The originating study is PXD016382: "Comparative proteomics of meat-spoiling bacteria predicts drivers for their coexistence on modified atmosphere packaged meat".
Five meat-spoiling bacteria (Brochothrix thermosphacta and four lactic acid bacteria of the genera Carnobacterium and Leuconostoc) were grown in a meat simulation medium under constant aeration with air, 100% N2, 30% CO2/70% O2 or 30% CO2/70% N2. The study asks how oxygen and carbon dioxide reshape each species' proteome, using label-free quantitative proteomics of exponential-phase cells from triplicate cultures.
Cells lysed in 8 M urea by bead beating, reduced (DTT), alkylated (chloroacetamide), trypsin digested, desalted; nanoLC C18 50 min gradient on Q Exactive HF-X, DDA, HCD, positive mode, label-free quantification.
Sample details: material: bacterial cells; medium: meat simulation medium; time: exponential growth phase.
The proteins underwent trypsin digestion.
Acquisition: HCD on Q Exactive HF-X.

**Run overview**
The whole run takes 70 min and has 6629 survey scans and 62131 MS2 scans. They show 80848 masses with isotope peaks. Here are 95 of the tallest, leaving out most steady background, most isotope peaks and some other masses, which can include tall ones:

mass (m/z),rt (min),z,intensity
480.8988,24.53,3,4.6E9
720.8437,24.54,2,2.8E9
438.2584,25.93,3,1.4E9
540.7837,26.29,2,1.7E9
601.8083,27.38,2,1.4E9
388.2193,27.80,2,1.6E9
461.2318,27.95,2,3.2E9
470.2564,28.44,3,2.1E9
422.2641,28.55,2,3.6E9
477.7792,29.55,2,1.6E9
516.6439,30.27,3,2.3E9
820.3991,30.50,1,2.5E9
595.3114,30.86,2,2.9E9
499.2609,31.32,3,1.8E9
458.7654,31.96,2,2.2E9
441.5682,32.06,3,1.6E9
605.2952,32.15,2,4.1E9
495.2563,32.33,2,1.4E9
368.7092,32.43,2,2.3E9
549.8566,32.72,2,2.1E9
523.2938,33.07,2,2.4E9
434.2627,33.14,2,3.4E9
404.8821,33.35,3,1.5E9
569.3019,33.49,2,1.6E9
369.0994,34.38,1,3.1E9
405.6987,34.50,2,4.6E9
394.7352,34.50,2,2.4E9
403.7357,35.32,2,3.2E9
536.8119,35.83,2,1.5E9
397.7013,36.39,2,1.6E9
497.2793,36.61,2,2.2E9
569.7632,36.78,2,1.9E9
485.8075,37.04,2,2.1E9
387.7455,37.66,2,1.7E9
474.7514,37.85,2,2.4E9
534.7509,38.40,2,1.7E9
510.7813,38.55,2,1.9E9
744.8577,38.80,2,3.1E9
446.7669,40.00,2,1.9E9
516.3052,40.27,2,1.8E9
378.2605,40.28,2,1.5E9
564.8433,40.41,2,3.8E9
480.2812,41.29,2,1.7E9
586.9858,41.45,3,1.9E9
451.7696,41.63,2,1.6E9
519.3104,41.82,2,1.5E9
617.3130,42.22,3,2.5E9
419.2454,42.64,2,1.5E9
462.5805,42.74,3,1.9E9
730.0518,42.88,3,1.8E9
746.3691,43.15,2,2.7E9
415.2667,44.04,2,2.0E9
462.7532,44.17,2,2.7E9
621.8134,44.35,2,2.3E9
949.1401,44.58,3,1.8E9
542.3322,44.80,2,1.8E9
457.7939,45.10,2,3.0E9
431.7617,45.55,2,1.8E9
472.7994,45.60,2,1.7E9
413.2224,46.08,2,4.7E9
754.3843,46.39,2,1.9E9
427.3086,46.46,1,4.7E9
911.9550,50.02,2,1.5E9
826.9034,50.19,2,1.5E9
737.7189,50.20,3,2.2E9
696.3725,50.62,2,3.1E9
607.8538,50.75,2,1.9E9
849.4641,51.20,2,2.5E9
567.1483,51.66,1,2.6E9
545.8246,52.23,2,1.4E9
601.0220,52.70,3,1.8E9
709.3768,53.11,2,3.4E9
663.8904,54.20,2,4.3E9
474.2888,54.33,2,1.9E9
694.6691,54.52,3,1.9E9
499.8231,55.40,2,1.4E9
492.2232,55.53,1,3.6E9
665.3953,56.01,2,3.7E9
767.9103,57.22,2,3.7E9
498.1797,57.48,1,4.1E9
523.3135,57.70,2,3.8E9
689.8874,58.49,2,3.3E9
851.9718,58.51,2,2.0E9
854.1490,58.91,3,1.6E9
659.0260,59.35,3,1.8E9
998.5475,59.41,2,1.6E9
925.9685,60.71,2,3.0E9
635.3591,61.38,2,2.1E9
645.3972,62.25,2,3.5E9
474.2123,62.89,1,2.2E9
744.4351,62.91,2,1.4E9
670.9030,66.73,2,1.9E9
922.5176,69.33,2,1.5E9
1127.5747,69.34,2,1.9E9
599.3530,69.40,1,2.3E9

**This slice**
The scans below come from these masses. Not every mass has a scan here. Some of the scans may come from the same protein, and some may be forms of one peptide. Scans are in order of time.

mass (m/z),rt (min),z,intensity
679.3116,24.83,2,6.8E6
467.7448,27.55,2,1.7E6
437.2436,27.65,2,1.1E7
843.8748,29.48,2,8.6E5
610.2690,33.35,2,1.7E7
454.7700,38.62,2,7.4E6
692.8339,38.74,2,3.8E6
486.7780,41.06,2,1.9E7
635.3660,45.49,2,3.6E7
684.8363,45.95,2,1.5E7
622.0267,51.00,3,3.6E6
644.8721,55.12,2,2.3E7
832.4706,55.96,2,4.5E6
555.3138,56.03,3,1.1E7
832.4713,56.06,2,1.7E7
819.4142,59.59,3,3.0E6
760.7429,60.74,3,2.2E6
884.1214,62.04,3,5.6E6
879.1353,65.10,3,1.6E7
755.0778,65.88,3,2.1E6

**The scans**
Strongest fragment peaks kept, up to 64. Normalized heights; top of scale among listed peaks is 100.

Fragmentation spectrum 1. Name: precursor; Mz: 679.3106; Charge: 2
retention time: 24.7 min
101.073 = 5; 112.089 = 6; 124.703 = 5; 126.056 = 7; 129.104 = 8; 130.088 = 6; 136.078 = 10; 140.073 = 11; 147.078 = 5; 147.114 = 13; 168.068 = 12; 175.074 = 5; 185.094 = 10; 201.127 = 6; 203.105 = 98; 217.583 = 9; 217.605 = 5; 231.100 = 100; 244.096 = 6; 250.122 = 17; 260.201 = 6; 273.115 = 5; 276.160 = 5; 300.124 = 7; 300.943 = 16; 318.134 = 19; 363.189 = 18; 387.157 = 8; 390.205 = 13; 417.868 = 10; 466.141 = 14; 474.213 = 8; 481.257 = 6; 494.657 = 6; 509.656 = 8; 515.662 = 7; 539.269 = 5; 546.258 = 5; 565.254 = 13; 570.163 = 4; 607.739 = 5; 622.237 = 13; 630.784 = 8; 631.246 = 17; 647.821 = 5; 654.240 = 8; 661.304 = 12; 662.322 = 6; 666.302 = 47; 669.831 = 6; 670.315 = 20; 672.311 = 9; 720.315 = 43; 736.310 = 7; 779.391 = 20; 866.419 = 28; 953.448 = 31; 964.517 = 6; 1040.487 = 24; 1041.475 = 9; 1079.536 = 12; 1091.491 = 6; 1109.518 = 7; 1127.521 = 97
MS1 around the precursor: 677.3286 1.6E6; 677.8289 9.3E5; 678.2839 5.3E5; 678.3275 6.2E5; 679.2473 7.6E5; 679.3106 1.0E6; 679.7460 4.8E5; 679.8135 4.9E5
Best hit: TESSSSITSDSEK
Confidence: 0.99
Alternatives: -
From: Lipoprotein (RAK27_04795, A0AAW9K3Z5)
Assigned peaks: 147.114 y1, 276.160 y2, 363.189 y3, 565.254 y5, 666.302 y6, 779.391 y7, 866.419 y8, 953.448 y9, 1040.487 y10, 1127.521 y11, 231.100 b2, 318.134 b3, 129.104 y1-H2O, 130.088 y1-NH3, 1109.518 y11-H2O, 300.124 b3-H2O, 387.157 b4-H2O, 203.105 a2, 147.078 internal SS-CO, 175.074 internal SS, 201.127 internal SI

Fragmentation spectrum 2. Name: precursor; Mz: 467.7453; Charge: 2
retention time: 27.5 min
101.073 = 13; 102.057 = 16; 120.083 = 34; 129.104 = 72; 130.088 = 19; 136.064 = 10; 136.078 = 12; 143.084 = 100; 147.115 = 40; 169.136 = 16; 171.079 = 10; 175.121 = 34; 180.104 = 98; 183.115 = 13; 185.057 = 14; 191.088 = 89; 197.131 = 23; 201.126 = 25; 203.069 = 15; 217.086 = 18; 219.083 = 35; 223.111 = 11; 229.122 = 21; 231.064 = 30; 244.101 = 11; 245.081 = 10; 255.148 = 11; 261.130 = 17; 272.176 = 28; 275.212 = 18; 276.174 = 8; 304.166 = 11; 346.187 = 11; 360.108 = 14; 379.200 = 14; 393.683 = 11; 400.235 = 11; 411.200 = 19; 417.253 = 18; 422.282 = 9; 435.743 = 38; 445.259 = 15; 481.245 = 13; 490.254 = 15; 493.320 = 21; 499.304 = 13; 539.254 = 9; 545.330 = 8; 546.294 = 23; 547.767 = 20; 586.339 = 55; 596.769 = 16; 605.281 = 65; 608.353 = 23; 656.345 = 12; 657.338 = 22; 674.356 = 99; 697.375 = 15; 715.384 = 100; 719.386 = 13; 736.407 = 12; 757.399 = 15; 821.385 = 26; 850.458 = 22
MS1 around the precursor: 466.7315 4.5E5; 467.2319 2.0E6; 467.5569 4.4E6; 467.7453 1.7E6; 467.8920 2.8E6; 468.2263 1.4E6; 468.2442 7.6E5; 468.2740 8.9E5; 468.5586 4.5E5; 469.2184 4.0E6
Best hit: LM(+15.99)QEIER
Confidence: 0.99
Alternatives: -
From: GNAT family N-acetyltransferase (RAK27_07520, A0AAW9JPX6)
Assigned peaks: 175.121 y1, 304.166 y2, 417.253 y3, 546.294 y4, 674.356 y5, 821.385 y6, 411.200 y6 2+, 261.130 b2, 656.345 y5-H2O, 757.399 y6-CH4SO, 379.200 y6-CH4SO 2+, 197.131 b2-CH4SO, 435.743 p-CH4SO 2+, 101.073 imm. Q, 102.057 imm. E
Likely interfering peptide: SMESVQPR/2 at m/z 467.23, with 219.083 b2, 272.176 y2, 400.235 y3, 499.304 y4, 586.339 y5, 715.384 y6

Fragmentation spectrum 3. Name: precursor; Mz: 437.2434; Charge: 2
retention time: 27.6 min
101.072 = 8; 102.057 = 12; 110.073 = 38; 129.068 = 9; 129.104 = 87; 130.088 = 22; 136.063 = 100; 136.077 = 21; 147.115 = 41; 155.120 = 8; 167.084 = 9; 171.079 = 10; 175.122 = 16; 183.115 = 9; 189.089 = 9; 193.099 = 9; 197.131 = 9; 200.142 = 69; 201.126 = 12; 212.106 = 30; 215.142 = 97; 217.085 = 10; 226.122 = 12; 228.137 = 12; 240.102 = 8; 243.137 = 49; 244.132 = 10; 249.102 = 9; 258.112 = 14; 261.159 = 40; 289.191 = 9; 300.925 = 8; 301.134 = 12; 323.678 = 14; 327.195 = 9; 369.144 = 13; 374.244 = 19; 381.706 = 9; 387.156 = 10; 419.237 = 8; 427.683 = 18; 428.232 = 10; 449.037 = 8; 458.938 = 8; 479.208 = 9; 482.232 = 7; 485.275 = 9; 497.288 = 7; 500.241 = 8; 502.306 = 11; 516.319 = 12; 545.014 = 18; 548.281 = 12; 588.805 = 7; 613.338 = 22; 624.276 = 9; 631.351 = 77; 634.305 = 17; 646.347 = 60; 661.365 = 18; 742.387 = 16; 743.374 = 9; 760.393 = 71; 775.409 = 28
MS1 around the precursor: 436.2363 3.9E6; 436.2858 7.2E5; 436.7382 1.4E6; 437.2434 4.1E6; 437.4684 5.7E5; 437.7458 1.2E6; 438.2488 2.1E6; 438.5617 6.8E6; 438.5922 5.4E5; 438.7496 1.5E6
Best hit: LEEQLNK
Confidence: 0.99
Alternatives: -
From: ANTAR domain-containing response regulator (RAK27_04040, A0AAW9K3L4)
Assigned peaks: 147.115 y1, 261.159 y2, 374.244 y3, 502.306 y4, 631.351 y5, 760.393 y6, 243.137 b2, 500.241 b4, 129.104 y1-H2O, 130.088 y1-NH3, 244.132 y2-NH3, 485.275 y4-NH3, 613.338 y5-H2O, 742.387 y6-H2O, 482.232 b4-H2O, 215.142 a2, 369.144 internal EEQ-H2O, 387.156 internal EEQ, 101.072 imm. Q, 102.057 imm. E

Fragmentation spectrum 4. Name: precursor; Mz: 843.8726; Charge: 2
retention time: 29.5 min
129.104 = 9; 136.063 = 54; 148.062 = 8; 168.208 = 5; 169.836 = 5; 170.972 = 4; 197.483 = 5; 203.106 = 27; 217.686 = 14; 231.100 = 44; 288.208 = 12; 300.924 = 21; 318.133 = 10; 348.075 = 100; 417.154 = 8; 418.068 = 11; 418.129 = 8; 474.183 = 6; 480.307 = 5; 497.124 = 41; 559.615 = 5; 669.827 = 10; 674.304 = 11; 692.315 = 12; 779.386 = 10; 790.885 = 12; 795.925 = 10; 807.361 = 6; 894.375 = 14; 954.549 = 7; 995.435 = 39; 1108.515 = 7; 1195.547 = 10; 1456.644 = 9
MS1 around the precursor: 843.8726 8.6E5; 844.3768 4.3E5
Against scan 1, the neutral mass is about 329.12 Da heavier. Shared peaks include scan 1's b2 and b3. Moved by the same mass: scan 1's y5 to 894.375 (y8 here), y7 to 1108.515 (y10 here), y8 to 1195.547 (y11 here), y11 to 1456.644 (y14 here).
Best hit: TESSSSITSDSEKEAE
Confidence: 0.99
Alternatives: -
From: Lipoprotein (RAK27_04795, A0AAW9K3Z5)
Assigned peaks: 148.062 y1, 894.375 y8, 1108.515 y10, 1195.547 y11, 1456.644 y14, 231.100 b2, 318.133 b3, 692.315 b7, 995.435 b10, 674.304 b7-H2O, 203.106 a2

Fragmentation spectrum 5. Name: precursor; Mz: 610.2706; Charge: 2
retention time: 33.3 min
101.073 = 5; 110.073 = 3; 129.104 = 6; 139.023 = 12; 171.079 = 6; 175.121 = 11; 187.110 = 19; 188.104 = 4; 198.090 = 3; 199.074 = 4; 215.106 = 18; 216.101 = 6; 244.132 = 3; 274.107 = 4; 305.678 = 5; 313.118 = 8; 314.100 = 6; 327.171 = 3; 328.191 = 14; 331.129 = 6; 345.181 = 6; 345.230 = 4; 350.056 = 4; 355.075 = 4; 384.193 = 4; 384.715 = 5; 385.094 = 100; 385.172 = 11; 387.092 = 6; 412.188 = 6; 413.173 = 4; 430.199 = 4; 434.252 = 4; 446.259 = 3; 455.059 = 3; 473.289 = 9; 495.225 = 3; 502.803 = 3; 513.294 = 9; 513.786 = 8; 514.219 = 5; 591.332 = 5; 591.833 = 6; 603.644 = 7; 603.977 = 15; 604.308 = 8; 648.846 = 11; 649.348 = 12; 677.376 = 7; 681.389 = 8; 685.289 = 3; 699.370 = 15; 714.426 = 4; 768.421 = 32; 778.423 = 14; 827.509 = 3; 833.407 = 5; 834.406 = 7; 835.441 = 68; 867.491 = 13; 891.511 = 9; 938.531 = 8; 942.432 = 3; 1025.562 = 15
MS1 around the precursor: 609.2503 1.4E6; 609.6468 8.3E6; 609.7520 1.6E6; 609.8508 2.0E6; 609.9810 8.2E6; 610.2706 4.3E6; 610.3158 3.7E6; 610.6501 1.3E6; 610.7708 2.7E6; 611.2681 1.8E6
Best hit: unknown

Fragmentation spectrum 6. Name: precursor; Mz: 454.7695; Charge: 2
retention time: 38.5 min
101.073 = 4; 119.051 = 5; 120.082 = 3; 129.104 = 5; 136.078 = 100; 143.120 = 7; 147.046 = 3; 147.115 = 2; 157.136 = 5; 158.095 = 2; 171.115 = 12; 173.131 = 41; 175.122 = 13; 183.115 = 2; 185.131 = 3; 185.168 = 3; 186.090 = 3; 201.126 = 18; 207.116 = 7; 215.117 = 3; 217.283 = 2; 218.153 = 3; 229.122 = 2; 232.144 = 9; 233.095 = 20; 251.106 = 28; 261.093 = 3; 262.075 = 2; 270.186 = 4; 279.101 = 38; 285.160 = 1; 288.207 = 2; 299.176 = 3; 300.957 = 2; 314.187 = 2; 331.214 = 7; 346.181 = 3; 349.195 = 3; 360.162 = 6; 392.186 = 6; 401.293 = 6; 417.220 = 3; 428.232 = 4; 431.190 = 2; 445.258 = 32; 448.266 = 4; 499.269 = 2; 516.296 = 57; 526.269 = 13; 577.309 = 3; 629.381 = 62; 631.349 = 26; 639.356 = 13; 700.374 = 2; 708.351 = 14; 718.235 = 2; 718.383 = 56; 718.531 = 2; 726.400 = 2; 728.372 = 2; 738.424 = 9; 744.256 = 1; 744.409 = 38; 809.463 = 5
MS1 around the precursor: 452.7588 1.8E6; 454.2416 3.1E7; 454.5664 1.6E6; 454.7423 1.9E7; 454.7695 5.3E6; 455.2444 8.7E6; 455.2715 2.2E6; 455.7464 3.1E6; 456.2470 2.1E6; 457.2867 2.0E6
Best hit: VAVLSTYR
Confidence: 0.98
Alternatives: -
From: GNAT family N-acetyltransferase (RAK27_07520, A0AAW9JPX6)
Assigned peaks: 175.122 y1, 526.269 y4, 639.356 y5, 738.424 y6, 809.463 y7, 171.115 b2, 270.186 b3, 158.095 y1-NH3, 143.120 a2, 136.078 imm. Y
Likely interfering peptide: TVMEVMAK/2 at m/z 454.74, with 147.115 y1, 201.126 b2, 218.153 y2, 349.195 y3, 448.266 y4, 577.309 y5, 708.351 y6

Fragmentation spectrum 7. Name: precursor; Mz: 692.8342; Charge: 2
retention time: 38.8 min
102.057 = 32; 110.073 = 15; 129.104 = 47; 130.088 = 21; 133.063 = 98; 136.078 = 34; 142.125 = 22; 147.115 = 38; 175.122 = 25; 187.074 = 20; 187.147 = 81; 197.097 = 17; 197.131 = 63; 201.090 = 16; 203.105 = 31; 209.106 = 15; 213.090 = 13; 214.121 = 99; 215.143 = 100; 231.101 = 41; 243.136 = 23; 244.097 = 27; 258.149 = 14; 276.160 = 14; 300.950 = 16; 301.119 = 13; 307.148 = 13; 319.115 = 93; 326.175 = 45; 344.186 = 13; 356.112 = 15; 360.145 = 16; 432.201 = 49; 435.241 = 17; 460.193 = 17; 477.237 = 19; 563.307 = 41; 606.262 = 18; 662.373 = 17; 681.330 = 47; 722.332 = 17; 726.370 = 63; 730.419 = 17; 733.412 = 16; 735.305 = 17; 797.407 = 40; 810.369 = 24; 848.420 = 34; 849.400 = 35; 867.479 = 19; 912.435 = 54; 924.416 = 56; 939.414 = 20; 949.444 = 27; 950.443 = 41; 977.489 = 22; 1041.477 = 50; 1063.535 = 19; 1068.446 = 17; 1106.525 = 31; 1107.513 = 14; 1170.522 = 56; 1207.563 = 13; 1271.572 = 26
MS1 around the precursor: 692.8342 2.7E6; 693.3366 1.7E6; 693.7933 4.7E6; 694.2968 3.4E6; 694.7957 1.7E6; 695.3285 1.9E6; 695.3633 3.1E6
Best hit: ITEEDAYQM(+15.99)IR
Confidence: 0.99
Alternatives: -
From: ANTAR domain-containing response regulator (RAK27_04040, A0AAW9K3L4)
Assigned peaks: 175.122 y1, 435.241 y3, 563.307 y4, 726.370 y5, 797.407 y6, 912.435 y7, 1041.477 y8, 1170.522 y9, 1271.572 y10, 215.143 b2, 344.186 b3, 662.373 y5-CH4SO, 733.412 y6-CH4SO, 1106.525 y9-CH4SO, 197.131 b2-H2O, 326.175 b3-H2O, 187.147 a2, 360.145 internal TEE, 102.057 imm. E, 136.078 imm. Y

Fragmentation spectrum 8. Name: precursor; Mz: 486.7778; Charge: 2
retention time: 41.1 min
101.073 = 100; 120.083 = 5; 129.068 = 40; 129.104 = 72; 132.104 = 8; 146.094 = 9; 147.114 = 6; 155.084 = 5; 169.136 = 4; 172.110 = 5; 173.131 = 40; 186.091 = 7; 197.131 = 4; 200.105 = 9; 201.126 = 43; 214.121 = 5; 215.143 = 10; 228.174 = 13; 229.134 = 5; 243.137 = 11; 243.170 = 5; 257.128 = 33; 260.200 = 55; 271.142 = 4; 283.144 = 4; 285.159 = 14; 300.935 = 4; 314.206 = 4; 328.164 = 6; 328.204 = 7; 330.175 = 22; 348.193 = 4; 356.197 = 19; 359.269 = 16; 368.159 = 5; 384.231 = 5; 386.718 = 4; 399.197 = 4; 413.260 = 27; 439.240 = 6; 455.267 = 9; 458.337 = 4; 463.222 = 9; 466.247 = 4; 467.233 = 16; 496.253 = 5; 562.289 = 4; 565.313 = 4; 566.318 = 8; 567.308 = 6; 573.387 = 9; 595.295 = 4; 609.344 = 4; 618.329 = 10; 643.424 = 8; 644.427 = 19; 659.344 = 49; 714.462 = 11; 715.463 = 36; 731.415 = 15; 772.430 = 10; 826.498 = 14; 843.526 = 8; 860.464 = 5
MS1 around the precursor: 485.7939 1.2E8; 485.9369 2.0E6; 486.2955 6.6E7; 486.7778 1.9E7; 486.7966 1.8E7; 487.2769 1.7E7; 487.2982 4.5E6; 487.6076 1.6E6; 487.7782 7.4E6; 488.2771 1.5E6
Best hit: SLLPVDSNK
Confidence: 0.99
Alternatives: -
From: Lipoprotein (RAK27_04795, A0AAW9K3Z5)
Assigned peaks: 147.114 y1, 348.193 y3, 463.222 y4, 562.289 y5, 659.344 y6, 330.175 y6 2+, 772.430 y7, 386.718 y7 2+, 201.126 b2, 129.104 y1-H2O, 173.131 a2

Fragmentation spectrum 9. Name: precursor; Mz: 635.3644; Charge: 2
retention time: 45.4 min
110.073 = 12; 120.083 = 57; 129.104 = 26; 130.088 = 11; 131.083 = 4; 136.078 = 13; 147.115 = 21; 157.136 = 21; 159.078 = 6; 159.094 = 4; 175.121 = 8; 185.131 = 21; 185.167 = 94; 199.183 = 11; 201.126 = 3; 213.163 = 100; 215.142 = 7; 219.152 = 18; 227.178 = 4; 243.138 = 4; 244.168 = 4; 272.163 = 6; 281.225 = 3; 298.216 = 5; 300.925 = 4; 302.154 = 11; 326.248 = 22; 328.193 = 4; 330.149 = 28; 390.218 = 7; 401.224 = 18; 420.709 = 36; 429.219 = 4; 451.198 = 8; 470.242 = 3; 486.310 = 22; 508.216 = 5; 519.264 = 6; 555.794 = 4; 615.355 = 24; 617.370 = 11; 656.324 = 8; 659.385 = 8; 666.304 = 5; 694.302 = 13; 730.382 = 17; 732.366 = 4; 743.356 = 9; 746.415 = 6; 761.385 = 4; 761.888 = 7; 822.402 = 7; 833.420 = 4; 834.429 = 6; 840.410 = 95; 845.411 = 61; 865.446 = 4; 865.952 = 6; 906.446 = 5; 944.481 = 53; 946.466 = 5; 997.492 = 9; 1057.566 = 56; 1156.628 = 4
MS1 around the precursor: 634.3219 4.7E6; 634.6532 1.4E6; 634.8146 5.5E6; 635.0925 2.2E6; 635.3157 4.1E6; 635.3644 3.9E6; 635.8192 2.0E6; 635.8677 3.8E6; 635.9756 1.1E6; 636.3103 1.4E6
Best hit: IVIVDDEPITR
Confidence: 0.99
Alternatives: -
From: ANTAR domain-containing response regulator (RAK27_04040, A0AAW9K3L4)
Assigned peaks: 175.121 y1, 486.310 y4, 615.355 y5, 730.382 y6, 845.411 y7, 944.481 y8, 1057.566 y9, 1156.628 y10, 213.163 b2, 326.248 b3, 185.167 a2, 215.142 internal IT, 328.193 internal IVD

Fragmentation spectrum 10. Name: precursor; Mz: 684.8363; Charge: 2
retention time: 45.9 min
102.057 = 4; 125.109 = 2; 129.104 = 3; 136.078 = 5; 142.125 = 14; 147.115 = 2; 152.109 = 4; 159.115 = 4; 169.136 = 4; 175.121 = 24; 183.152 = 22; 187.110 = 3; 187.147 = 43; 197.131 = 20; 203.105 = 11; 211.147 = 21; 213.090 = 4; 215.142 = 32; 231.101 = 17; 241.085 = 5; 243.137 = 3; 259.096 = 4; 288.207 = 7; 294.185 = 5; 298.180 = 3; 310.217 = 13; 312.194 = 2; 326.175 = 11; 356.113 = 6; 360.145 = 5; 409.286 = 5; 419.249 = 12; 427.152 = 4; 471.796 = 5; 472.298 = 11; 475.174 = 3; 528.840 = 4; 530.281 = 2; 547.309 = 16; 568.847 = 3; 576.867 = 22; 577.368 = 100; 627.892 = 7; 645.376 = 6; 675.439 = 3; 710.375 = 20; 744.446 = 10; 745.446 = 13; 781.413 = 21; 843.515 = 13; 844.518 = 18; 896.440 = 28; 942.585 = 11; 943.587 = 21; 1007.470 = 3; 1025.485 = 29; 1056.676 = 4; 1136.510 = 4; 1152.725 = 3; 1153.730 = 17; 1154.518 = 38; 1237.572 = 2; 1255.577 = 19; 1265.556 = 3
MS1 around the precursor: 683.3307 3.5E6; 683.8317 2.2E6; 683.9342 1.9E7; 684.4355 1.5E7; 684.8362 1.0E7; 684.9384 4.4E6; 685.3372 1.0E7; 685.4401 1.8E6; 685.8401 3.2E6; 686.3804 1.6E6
Compared with scan 7, the neutral mass is about 16.00 Da lighter. The peaks in common include that scan's b2 and y1. Shifted by that mass: scan 7's y3 to 419.249, y4 to 547.309, y5 to 710.375, y6 to 781.413, y7 to 896.440.
Best hit: ITEEDAYQMIR
Confidence: 0.99
Alternatives: -
From: ANTAR domain-containing response regulator (RAK27_04040, A0AAW9K3L4)
Assigned peaks: 175.121 y1, 288.207 y2, 419.249 y3, 547.309 y4, 710.375 y5, 781.413 y6, 896.440 y7, 1025.485 y8, 1255.577 y10, 215.142 b2, 530.281 y4-NH3, 1007.470 y8-H2O, 1136.510 y9-H2O, 1237.572 y10-H2O, 197.131 b2-H2O, 326.175 b3-H2O, 187.147 a2, 203.105 internal TE-CO, 213.090 internal TE-H2O, 231.101 internal TE, 241.085 internal EE-H2O, 259.096 internal EE, 360.145 internal TEE, 475.174 internal TEED, 102.057 imm. E, 136.078 imm. Y
Likely interfering peptide: LTPIVVVNKIDR/2 at m/z 683.93, with 312.194 b3, 645.376 y5, 744.446 y6, 843.515 y7, 942.585 y8, 1152.725 y10

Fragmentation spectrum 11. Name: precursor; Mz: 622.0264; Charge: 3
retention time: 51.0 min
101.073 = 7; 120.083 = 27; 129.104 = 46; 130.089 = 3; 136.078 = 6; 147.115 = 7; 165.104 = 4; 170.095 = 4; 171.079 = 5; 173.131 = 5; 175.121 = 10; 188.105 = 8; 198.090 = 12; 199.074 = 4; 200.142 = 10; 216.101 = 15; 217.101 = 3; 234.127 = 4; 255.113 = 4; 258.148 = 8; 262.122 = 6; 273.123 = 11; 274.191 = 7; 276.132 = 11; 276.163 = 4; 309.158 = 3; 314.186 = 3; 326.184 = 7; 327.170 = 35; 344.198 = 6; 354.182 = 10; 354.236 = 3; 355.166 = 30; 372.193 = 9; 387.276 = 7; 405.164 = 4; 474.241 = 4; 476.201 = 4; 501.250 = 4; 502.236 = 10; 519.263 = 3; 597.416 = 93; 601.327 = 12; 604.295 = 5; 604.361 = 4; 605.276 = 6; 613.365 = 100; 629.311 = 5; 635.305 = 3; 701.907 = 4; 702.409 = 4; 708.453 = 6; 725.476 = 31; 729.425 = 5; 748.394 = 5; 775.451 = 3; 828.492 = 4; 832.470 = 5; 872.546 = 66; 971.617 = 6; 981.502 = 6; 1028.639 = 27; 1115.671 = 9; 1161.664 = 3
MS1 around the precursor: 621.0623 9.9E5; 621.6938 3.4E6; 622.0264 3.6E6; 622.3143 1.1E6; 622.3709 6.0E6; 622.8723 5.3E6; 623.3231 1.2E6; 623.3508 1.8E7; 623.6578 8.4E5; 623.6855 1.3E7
Best hit: AKNFGALGYLVKPLDEK at M+1
Confidence: 0.90
Alternatives: -
From: ANTAR domain-containing response regulator (RAK27_04040, A0AAW9K3L4)
Assigned peaks: 147.115 y1, 601.327 y5, 729.425 y6, 828.492 y7, 1161.664 y10, 701.907 y13 2+, 775.451 y14 2+, 832.470 y15 2+, 200.142 b2, 314.186 b3, 702.409 b7, 129.104 y1-H2O, 130.089 y1-NH3, 258.148 y2-H2O, 501.250 b5-NH3, 120.083 imm. F, 136.078 imm. Y

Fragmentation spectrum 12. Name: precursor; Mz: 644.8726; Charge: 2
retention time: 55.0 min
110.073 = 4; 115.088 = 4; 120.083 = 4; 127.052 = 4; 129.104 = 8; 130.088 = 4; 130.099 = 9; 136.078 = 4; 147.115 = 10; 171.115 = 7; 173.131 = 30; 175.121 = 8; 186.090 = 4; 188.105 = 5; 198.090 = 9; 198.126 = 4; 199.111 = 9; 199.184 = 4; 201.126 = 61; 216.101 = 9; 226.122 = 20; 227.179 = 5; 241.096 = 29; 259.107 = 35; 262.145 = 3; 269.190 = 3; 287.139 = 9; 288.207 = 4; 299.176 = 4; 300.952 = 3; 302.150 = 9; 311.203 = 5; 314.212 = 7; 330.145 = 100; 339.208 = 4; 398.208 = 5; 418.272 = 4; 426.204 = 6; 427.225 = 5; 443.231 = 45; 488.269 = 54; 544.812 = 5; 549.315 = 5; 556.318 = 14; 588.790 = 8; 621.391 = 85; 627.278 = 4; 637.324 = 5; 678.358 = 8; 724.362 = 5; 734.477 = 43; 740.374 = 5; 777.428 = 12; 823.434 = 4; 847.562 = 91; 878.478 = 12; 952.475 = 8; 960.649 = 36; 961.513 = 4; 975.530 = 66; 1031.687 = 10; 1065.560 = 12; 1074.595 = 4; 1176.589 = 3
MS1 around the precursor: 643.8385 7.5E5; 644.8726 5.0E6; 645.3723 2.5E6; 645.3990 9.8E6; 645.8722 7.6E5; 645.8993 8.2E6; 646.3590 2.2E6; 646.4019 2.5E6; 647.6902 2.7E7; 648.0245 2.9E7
Best hit: SLIPTVEMSIAK
Confidence: 0.98
Alternatives: -
From: ANTAR domain-containing response regulator (RAK27_04040, A0AAW9K3L4)
Assigned peaks: 147.115 y1, 418.272 y4, 549.315 y5, 678.358 y6, 777.428 y7, 878.478 y8, 975.530 y9, 488.269 y9 2+, 544.812 y10 2+, 201.126 b2, 314.212 b3, 129.104 y1-H2O, 130.088 y1-NH3, 173.131 a2, 427.225 internal PTVE

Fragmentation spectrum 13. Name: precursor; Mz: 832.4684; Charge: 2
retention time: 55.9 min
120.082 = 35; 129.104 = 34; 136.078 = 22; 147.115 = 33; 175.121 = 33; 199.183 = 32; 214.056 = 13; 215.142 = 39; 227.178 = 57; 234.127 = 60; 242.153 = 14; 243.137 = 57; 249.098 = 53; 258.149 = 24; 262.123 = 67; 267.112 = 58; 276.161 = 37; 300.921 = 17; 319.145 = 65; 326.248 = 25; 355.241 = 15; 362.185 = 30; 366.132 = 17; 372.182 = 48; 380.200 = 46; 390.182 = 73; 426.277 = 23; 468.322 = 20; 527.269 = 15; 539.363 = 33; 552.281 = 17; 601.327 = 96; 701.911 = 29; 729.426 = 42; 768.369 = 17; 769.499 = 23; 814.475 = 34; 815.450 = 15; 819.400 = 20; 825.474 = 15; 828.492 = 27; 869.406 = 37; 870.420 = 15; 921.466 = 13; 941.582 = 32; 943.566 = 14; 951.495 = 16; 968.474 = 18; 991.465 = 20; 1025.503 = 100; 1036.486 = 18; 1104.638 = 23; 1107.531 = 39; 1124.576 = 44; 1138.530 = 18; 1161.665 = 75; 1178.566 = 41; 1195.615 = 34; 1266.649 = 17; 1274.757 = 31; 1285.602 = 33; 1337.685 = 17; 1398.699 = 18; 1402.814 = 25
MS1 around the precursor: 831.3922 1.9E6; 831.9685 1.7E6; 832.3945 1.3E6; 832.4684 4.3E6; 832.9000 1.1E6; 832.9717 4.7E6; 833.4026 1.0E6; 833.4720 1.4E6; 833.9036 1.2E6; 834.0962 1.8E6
Best hit: NFGALGYLVKPLDEK
Confidence: 0.99
Alternatives: -
From: ANTAR domain-containing response regulator (RAK27_04040, A0AAW9K3L4)
Assigned peaks: 147.115 y1, 276.161 y2, 601.327 y5, 729.426 y6, 828.492 y7, 941.582 y8, 1104.638 y9, 1161.665 y10, 1274.757 y11, 1402.814 y13, 701.911 y13 2+, 262.123 b2, 319.145 b3, 390.182 b4, 129.104 y1-H2O, 258.149 y2-H2O, 234.127 a2, 362.185 a4, 242.153 internal GAL, 120.082 imm. F, 136.078 imm. Y

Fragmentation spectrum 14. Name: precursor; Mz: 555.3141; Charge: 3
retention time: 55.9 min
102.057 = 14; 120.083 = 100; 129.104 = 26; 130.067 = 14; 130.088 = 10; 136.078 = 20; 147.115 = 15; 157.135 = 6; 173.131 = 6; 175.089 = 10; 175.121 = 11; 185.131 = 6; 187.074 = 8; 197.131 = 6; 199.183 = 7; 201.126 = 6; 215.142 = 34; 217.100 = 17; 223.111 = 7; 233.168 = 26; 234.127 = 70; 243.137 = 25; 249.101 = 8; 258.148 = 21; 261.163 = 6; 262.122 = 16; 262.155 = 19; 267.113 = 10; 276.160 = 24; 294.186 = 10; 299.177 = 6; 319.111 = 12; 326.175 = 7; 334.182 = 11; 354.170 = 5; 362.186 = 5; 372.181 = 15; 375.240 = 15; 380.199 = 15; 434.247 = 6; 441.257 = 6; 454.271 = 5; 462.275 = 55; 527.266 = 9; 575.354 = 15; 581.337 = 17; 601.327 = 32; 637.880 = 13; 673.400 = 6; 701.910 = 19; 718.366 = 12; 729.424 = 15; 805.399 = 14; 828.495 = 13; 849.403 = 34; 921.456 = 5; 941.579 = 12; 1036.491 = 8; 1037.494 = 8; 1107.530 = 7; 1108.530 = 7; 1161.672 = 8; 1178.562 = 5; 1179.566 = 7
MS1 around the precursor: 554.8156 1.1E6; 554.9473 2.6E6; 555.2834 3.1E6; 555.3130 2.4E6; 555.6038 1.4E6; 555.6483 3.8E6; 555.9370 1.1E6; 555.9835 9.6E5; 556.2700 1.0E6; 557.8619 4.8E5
The same neutral mass as scan 13, in a different charge state and at about the same time. Shared peaks include scan 13's y1, y2, y5, y6, y7, y8, y10 and y13 2+.
Best hit: NFGALGYLVKPLDEK
Confidence: 0.99
Alternatives: -
From: ANTAR domain-containing response regulator (RAK27_04040, A0AAW9K3L4)
Assigned peaks: 147.115 y1, 276.160 y2, 601.327 y5, 729.424 y6, 828.495 y7, 941.579 y8, 1161.672 y10, 581.337 y10 2+, 637.880 y11 2+, 673.400 y12 2+, 701.910 y13 2+, 262.122 b2, 129.104 y1-H2O, 130.088 y1-NH3, 258.148 y2-H2O, 234.127 a2, 157.135 internal AL-CO, 185.131 internal AL, 299.177 internal GALG, 326.175 internal PLD, 334.182 internal LGY, 454.271 internal KPLD, 102.057 imm. E, 120.083 imm. F, 136.078 imm. Y

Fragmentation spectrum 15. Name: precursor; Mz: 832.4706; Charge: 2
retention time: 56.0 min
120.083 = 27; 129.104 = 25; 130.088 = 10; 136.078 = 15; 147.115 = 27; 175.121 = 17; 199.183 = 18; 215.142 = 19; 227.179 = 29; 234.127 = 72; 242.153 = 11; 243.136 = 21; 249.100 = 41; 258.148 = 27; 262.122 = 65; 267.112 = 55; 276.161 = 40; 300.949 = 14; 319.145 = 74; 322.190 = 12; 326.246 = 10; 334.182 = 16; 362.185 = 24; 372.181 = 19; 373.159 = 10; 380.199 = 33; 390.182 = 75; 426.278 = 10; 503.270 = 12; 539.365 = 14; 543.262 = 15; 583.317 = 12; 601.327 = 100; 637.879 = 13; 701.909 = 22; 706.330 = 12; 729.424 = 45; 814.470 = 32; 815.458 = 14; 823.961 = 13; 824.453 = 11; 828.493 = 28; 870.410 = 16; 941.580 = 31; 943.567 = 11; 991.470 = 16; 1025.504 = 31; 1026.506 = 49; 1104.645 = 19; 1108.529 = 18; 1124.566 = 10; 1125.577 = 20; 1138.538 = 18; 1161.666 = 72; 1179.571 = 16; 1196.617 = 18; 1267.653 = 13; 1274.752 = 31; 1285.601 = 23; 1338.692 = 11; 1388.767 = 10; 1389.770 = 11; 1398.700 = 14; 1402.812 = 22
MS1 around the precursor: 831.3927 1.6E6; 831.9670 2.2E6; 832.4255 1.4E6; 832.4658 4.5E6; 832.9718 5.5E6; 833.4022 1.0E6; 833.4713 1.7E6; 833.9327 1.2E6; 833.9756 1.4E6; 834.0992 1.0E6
Same precursor as scan 13 and at about the same time. Shared peaks include that scan's y6, y7, y8, y9, y10, y11, y13 and y13 2+.
Best hit: NFGALGYLVKPLDEK
Confidence: 0.99
Alternatives: -
From: ANTAR domain-containing response regulator (RAK27_04040, A0AAW9K3L4)
Assigned peaks: 147.115 y1, 276.161 y2, 601.327 y5, 729.424 y6, 828.493 y7, 941.580 y8, 1104.645 y9, 1161.666 y10, 1274.752 y11, 637.879 y11 2+, 1402.812 y13, 701.909 y13 2+, 262.122 b2, 319.145 b3, 390.182 b4, 503.270 b5, 1388.767 b13, 129.104 y1-H2O, 130.088 y1-NH3, 258.148 y2-H2O, 583.317 y5-H2O, 373.159 b4-NH3, 543.262 b6-NH3, 706.330 b7-NH3, 234.127 a2, 362.185 a4, 823.961 p-NH3 2+, 242.153 internal GAL, 334.182 internal LGY, 120.083 imm. F, 136.078 imm. Y, 1389.770 b13 isotope

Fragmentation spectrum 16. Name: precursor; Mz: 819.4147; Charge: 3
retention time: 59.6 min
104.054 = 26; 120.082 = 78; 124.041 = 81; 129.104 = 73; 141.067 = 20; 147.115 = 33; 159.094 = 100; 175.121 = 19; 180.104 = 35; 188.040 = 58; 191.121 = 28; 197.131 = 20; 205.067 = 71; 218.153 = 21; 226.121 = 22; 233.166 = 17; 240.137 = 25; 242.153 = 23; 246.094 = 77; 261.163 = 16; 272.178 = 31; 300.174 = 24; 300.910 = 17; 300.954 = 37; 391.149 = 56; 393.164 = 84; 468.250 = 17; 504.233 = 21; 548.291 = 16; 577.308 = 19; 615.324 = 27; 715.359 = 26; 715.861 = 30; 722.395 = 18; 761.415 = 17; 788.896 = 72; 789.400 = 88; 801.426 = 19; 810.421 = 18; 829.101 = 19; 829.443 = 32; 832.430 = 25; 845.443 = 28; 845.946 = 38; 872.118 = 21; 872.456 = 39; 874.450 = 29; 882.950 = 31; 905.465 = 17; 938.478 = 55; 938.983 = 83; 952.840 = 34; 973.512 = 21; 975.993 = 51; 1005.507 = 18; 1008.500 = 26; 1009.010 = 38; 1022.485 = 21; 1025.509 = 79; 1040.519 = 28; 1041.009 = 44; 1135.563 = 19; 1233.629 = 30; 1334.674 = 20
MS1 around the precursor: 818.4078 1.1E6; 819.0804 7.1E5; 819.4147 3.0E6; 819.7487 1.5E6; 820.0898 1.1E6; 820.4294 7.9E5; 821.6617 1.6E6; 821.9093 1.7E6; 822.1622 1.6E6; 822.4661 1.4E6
Best hit: MNFIWTTDLTSTTYHDALAVR
Confidence: 0.90
Alternatives: -
From: GNAT family N-acetyltransferase (RAK27_07520, A0AAW9JPX6)
Assigned peaks: 175.121 y1, 1233.629 y11, 1334.674 y12, 832.430 y15 2+, 882.950 y16 2+, 975.993 y17 2+, 246.094 b2, 393.164 b3, 548.291 internal FIWT, 104.054 imm. M, 120.082 imm. F, 159.094 imm. W

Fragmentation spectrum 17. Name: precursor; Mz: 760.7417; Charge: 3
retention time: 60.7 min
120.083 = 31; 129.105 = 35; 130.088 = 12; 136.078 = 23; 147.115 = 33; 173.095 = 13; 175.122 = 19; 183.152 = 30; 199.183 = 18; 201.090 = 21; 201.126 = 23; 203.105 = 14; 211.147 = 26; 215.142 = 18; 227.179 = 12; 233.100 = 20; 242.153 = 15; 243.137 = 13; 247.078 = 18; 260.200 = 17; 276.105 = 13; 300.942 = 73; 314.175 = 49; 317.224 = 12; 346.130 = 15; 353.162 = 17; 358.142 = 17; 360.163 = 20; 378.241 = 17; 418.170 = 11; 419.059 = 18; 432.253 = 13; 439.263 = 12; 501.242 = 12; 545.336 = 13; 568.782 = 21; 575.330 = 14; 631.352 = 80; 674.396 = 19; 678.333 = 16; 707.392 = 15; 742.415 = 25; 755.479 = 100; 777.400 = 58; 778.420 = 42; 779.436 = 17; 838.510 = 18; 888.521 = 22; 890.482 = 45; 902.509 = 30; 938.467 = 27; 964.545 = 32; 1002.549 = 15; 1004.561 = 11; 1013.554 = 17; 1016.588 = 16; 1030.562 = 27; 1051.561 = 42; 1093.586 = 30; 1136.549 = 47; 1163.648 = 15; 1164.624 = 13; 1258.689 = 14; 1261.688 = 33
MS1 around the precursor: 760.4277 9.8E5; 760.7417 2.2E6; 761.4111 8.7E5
Best hit: SQHPDLVIMDIQM(+15.99)PLLDGLK at M+1
Confidence: 0.99
Alternatives: -
From: ANTAR domain-containing response regulator (RAK27_04040, A0AAW9K3L4)
Assigned peaks: 147.115 y1, 260.200 y2, 317.224 y3, 432.253 y4, 545.336 y5, 755.479 y7, 378.241 y7 2+, 902.509 y8, 1030.562 y9, 1258.689 y11, 353.162 b3, 678.333 b6, 777.400 b7, 890.482 b8, 1136.549 b10, 568.782 b10 2+, 129.105 y1-H2O, 130.088 y1-NH3, 838.510 y8-CH4SO, 1013.554 y9-NH3, 360.163 internal IMD, 439.263 internal PLLD

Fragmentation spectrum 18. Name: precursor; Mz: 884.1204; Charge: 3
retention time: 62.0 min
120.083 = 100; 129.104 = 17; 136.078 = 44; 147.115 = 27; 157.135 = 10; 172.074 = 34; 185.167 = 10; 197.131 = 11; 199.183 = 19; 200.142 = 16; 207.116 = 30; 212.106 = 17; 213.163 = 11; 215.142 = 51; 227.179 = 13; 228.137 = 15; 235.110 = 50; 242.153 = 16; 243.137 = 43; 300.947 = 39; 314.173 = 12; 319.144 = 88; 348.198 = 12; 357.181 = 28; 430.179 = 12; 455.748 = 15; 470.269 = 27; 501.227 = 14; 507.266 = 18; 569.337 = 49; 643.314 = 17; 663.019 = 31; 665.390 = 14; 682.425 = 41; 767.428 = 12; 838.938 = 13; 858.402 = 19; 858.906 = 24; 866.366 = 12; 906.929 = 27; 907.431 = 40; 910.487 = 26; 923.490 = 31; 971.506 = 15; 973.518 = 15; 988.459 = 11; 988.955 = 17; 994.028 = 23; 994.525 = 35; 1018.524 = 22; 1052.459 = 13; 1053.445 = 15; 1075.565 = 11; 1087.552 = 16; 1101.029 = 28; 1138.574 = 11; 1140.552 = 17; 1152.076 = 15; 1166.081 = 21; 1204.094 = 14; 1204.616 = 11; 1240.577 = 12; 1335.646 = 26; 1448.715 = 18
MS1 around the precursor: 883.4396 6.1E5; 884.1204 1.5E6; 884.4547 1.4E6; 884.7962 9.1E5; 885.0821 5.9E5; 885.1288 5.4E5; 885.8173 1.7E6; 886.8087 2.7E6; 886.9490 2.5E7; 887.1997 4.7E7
Best hit: YAIENDVANLVLGAQDHAIGFYEK
Confidence: 0.90
Alternatives: -
From: GNAT family N-acetyltransferase (RAK27_07520, A0AAW9JPX6)
Assigned peaks: 147.115 y1, 643.314 y5, 1335.646 y12, 1448.715 y13, 923.490 y17 2+, 1087.552 y20 2+, 1152.076 y21 2+, 235.110 b2, 348.198 b3, 129.104 y1-H2O, 858.402 b8-H2O, 207.116 a2, 242.153 internal LGA, 314.173 internal AIE, 357.181 internal IEN, 120.083 imm. F, 136.078 imm. Y

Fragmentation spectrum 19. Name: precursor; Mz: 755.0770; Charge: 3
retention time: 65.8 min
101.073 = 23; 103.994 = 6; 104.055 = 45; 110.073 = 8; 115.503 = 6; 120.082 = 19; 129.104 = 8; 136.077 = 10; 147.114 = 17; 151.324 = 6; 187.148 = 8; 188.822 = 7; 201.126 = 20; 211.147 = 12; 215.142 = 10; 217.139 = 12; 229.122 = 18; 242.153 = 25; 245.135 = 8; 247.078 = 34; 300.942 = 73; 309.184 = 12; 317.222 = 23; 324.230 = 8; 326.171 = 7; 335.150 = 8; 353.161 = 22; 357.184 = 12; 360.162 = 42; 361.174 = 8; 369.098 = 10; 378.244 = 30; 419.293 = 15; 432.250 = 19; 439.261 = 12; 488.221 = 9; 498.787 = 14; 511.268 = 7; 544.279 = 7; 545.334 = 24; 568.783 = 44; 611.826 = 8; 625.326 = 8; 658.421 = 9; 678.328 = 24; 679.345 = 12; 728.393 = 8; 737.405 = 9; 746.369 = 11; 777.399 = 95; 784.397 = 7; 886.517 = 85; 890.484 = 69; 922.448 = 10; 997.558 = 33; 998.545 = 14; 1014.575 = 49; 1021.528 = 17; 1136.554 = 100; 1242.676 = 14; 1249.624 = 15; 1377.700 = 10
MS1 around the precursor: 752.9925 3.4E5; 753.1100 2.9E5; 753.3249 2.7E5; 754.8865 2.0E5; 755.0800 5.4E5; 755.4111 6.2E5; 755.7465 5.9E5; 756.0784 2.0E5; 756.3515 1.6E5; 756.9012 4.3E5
Best hit: SQHPDLVIMDIQMPLLDGLK
Confidence: 0.99
Alternatives: -
From: ANTAR domain-containing response regulator (RAK27_04040, A0AAW9K3L4)
Assigned peaks: 147.114 y1, 317.222 y3, 432.250 y4, 545.334 y5, 658.421 y6, 378.244 y7 2+, 886.517 y8, 1014.575 y9, 353.161 b3, 678.328 b6, 777.399 b7, 890.484 b8, 1021.528 b9, 511.268 b9 2+, 1136.554 b10, 568.783 b10 2+, 625.326 b11 2+, 1377.700 b12, 129.104 y1-H2O, 997.558 y9-NH3, 498.787 y9-H2O 2+, 335.150 b3-H2O, 201.126 internal DL-CO, 211.147 internal PL, 217.139 internal IM-CO, 229.122 internal DL, 242.153 internal IQ, 245.135 internal IM, 247.078 internal MD, 324.230 internal PLL, 357.184 internal DIQ, 360.162 internal IMD, 439.261 internal PLLD, 488.221 internal MDIQ, 101.073 imm. Q, 104.055 imm. M, 110.073 imm. H

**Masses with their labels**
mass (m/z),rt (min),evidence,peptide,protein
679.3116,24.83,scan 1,TESSSSITSDSEK,Lipoprotein (A0AAW9K3Z5)
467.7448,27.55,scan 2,LM(+15.99)QEIER,GNAT family N-acetyltransferase (A0AAW9JPX6)
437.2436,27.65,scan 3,LEEQLNK,ANTAR domain-containing response regulator (A0AAW9K3L4)
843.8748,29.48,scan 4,TESSSSITSDSEKEAE,Lipoprotein (A0AAW9K3Z5)
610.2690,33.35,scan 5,unknown,-
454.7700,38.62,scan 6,VAVLSTYR,GNAT family N-acetyltransferase (A0AAW9JPX6)
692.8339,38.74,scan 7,ITEEDAYQM(+15.99)IR,ANTAR domain-containing response regulator (A0AAW9K3L4)
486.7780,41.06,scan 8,SLLPVDSNK,Lipoprotein (A0AAW9K3Z5)
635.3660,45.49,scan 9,IVIVDDEPITR,ANTAR domain-containing response regulator (A0AAW9K3L4)
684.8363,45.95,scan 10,ITEEDAYQMIR,ANTAR domain-containing response regulator (A0AAW9K3L4)
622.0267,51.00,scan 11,AKNFGALGYLVKPLDEK at M+1,ANTAR domain-containing response regulator (A0AAW9K3L4)
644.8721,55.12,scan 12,SLIPTVEMSIAK,ANTAR domain-containing response regulator (A0AAW9K3L4)
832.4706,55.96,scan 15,NFGALGYLVKPLDEK,ANTAR domain-containing response regulator (A0AAW9K3L4)
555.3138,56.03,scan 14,NFGALGYLVKPLDEK,ANTAR domain-containing response regulator (A0AAW9K3L4)
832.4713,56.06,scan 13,NFGALGYLVKPLDEK,ANTAR domain-containing response regulator (A0AAW9K3L4)
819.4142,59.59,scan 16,MNFIWTTDLTSTTYHDALAVR,GNAT family N-acetyltransferase (A0AAW9JPX6)
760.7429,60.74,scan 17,SQHPDLVIMDIQM(+15.99)PLLDGLK at M+1,ANTAR domain-containing response regulator (A0AAW9K3L4)
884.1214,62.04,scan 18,YAIENDVANLVLGAQDHAIGFYEK,GNAT family N-acetyltransferase (A0AAW9JPX6)
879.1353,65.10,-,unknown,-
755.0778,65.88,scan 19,SQHPDLVIMDIQMPLLDGLK,ANTAR domain-containing response regulator (A0AAW9K3L4)

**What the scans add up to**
- Scans 1, 4 and 8: 3 peptides of Lipoprotein (RAK27_04795, A0AAW9K3Z5). These scans cover residues 30-45 and 78-86 of its 154 residues.
- Scans 2, 6, 16 and 18: 4 peptides of GNAT family N-acetyltransferase (RAK27_07520, A0AAW9JPX6). These scans cover residues 1-21, 74-81 and 89-119 of its 144 residues.
- Scans 3, 7, 9, 10, 11, 12, 13, 14, 15, 17 and 19: 7 peptides of ANTAR domain-containing response regulator (RAK27_04040, A0AAW9K3L4). These scans cover residues 5-15, 45-64, 93-121, 128-134 and 158-168 of its 190 residues.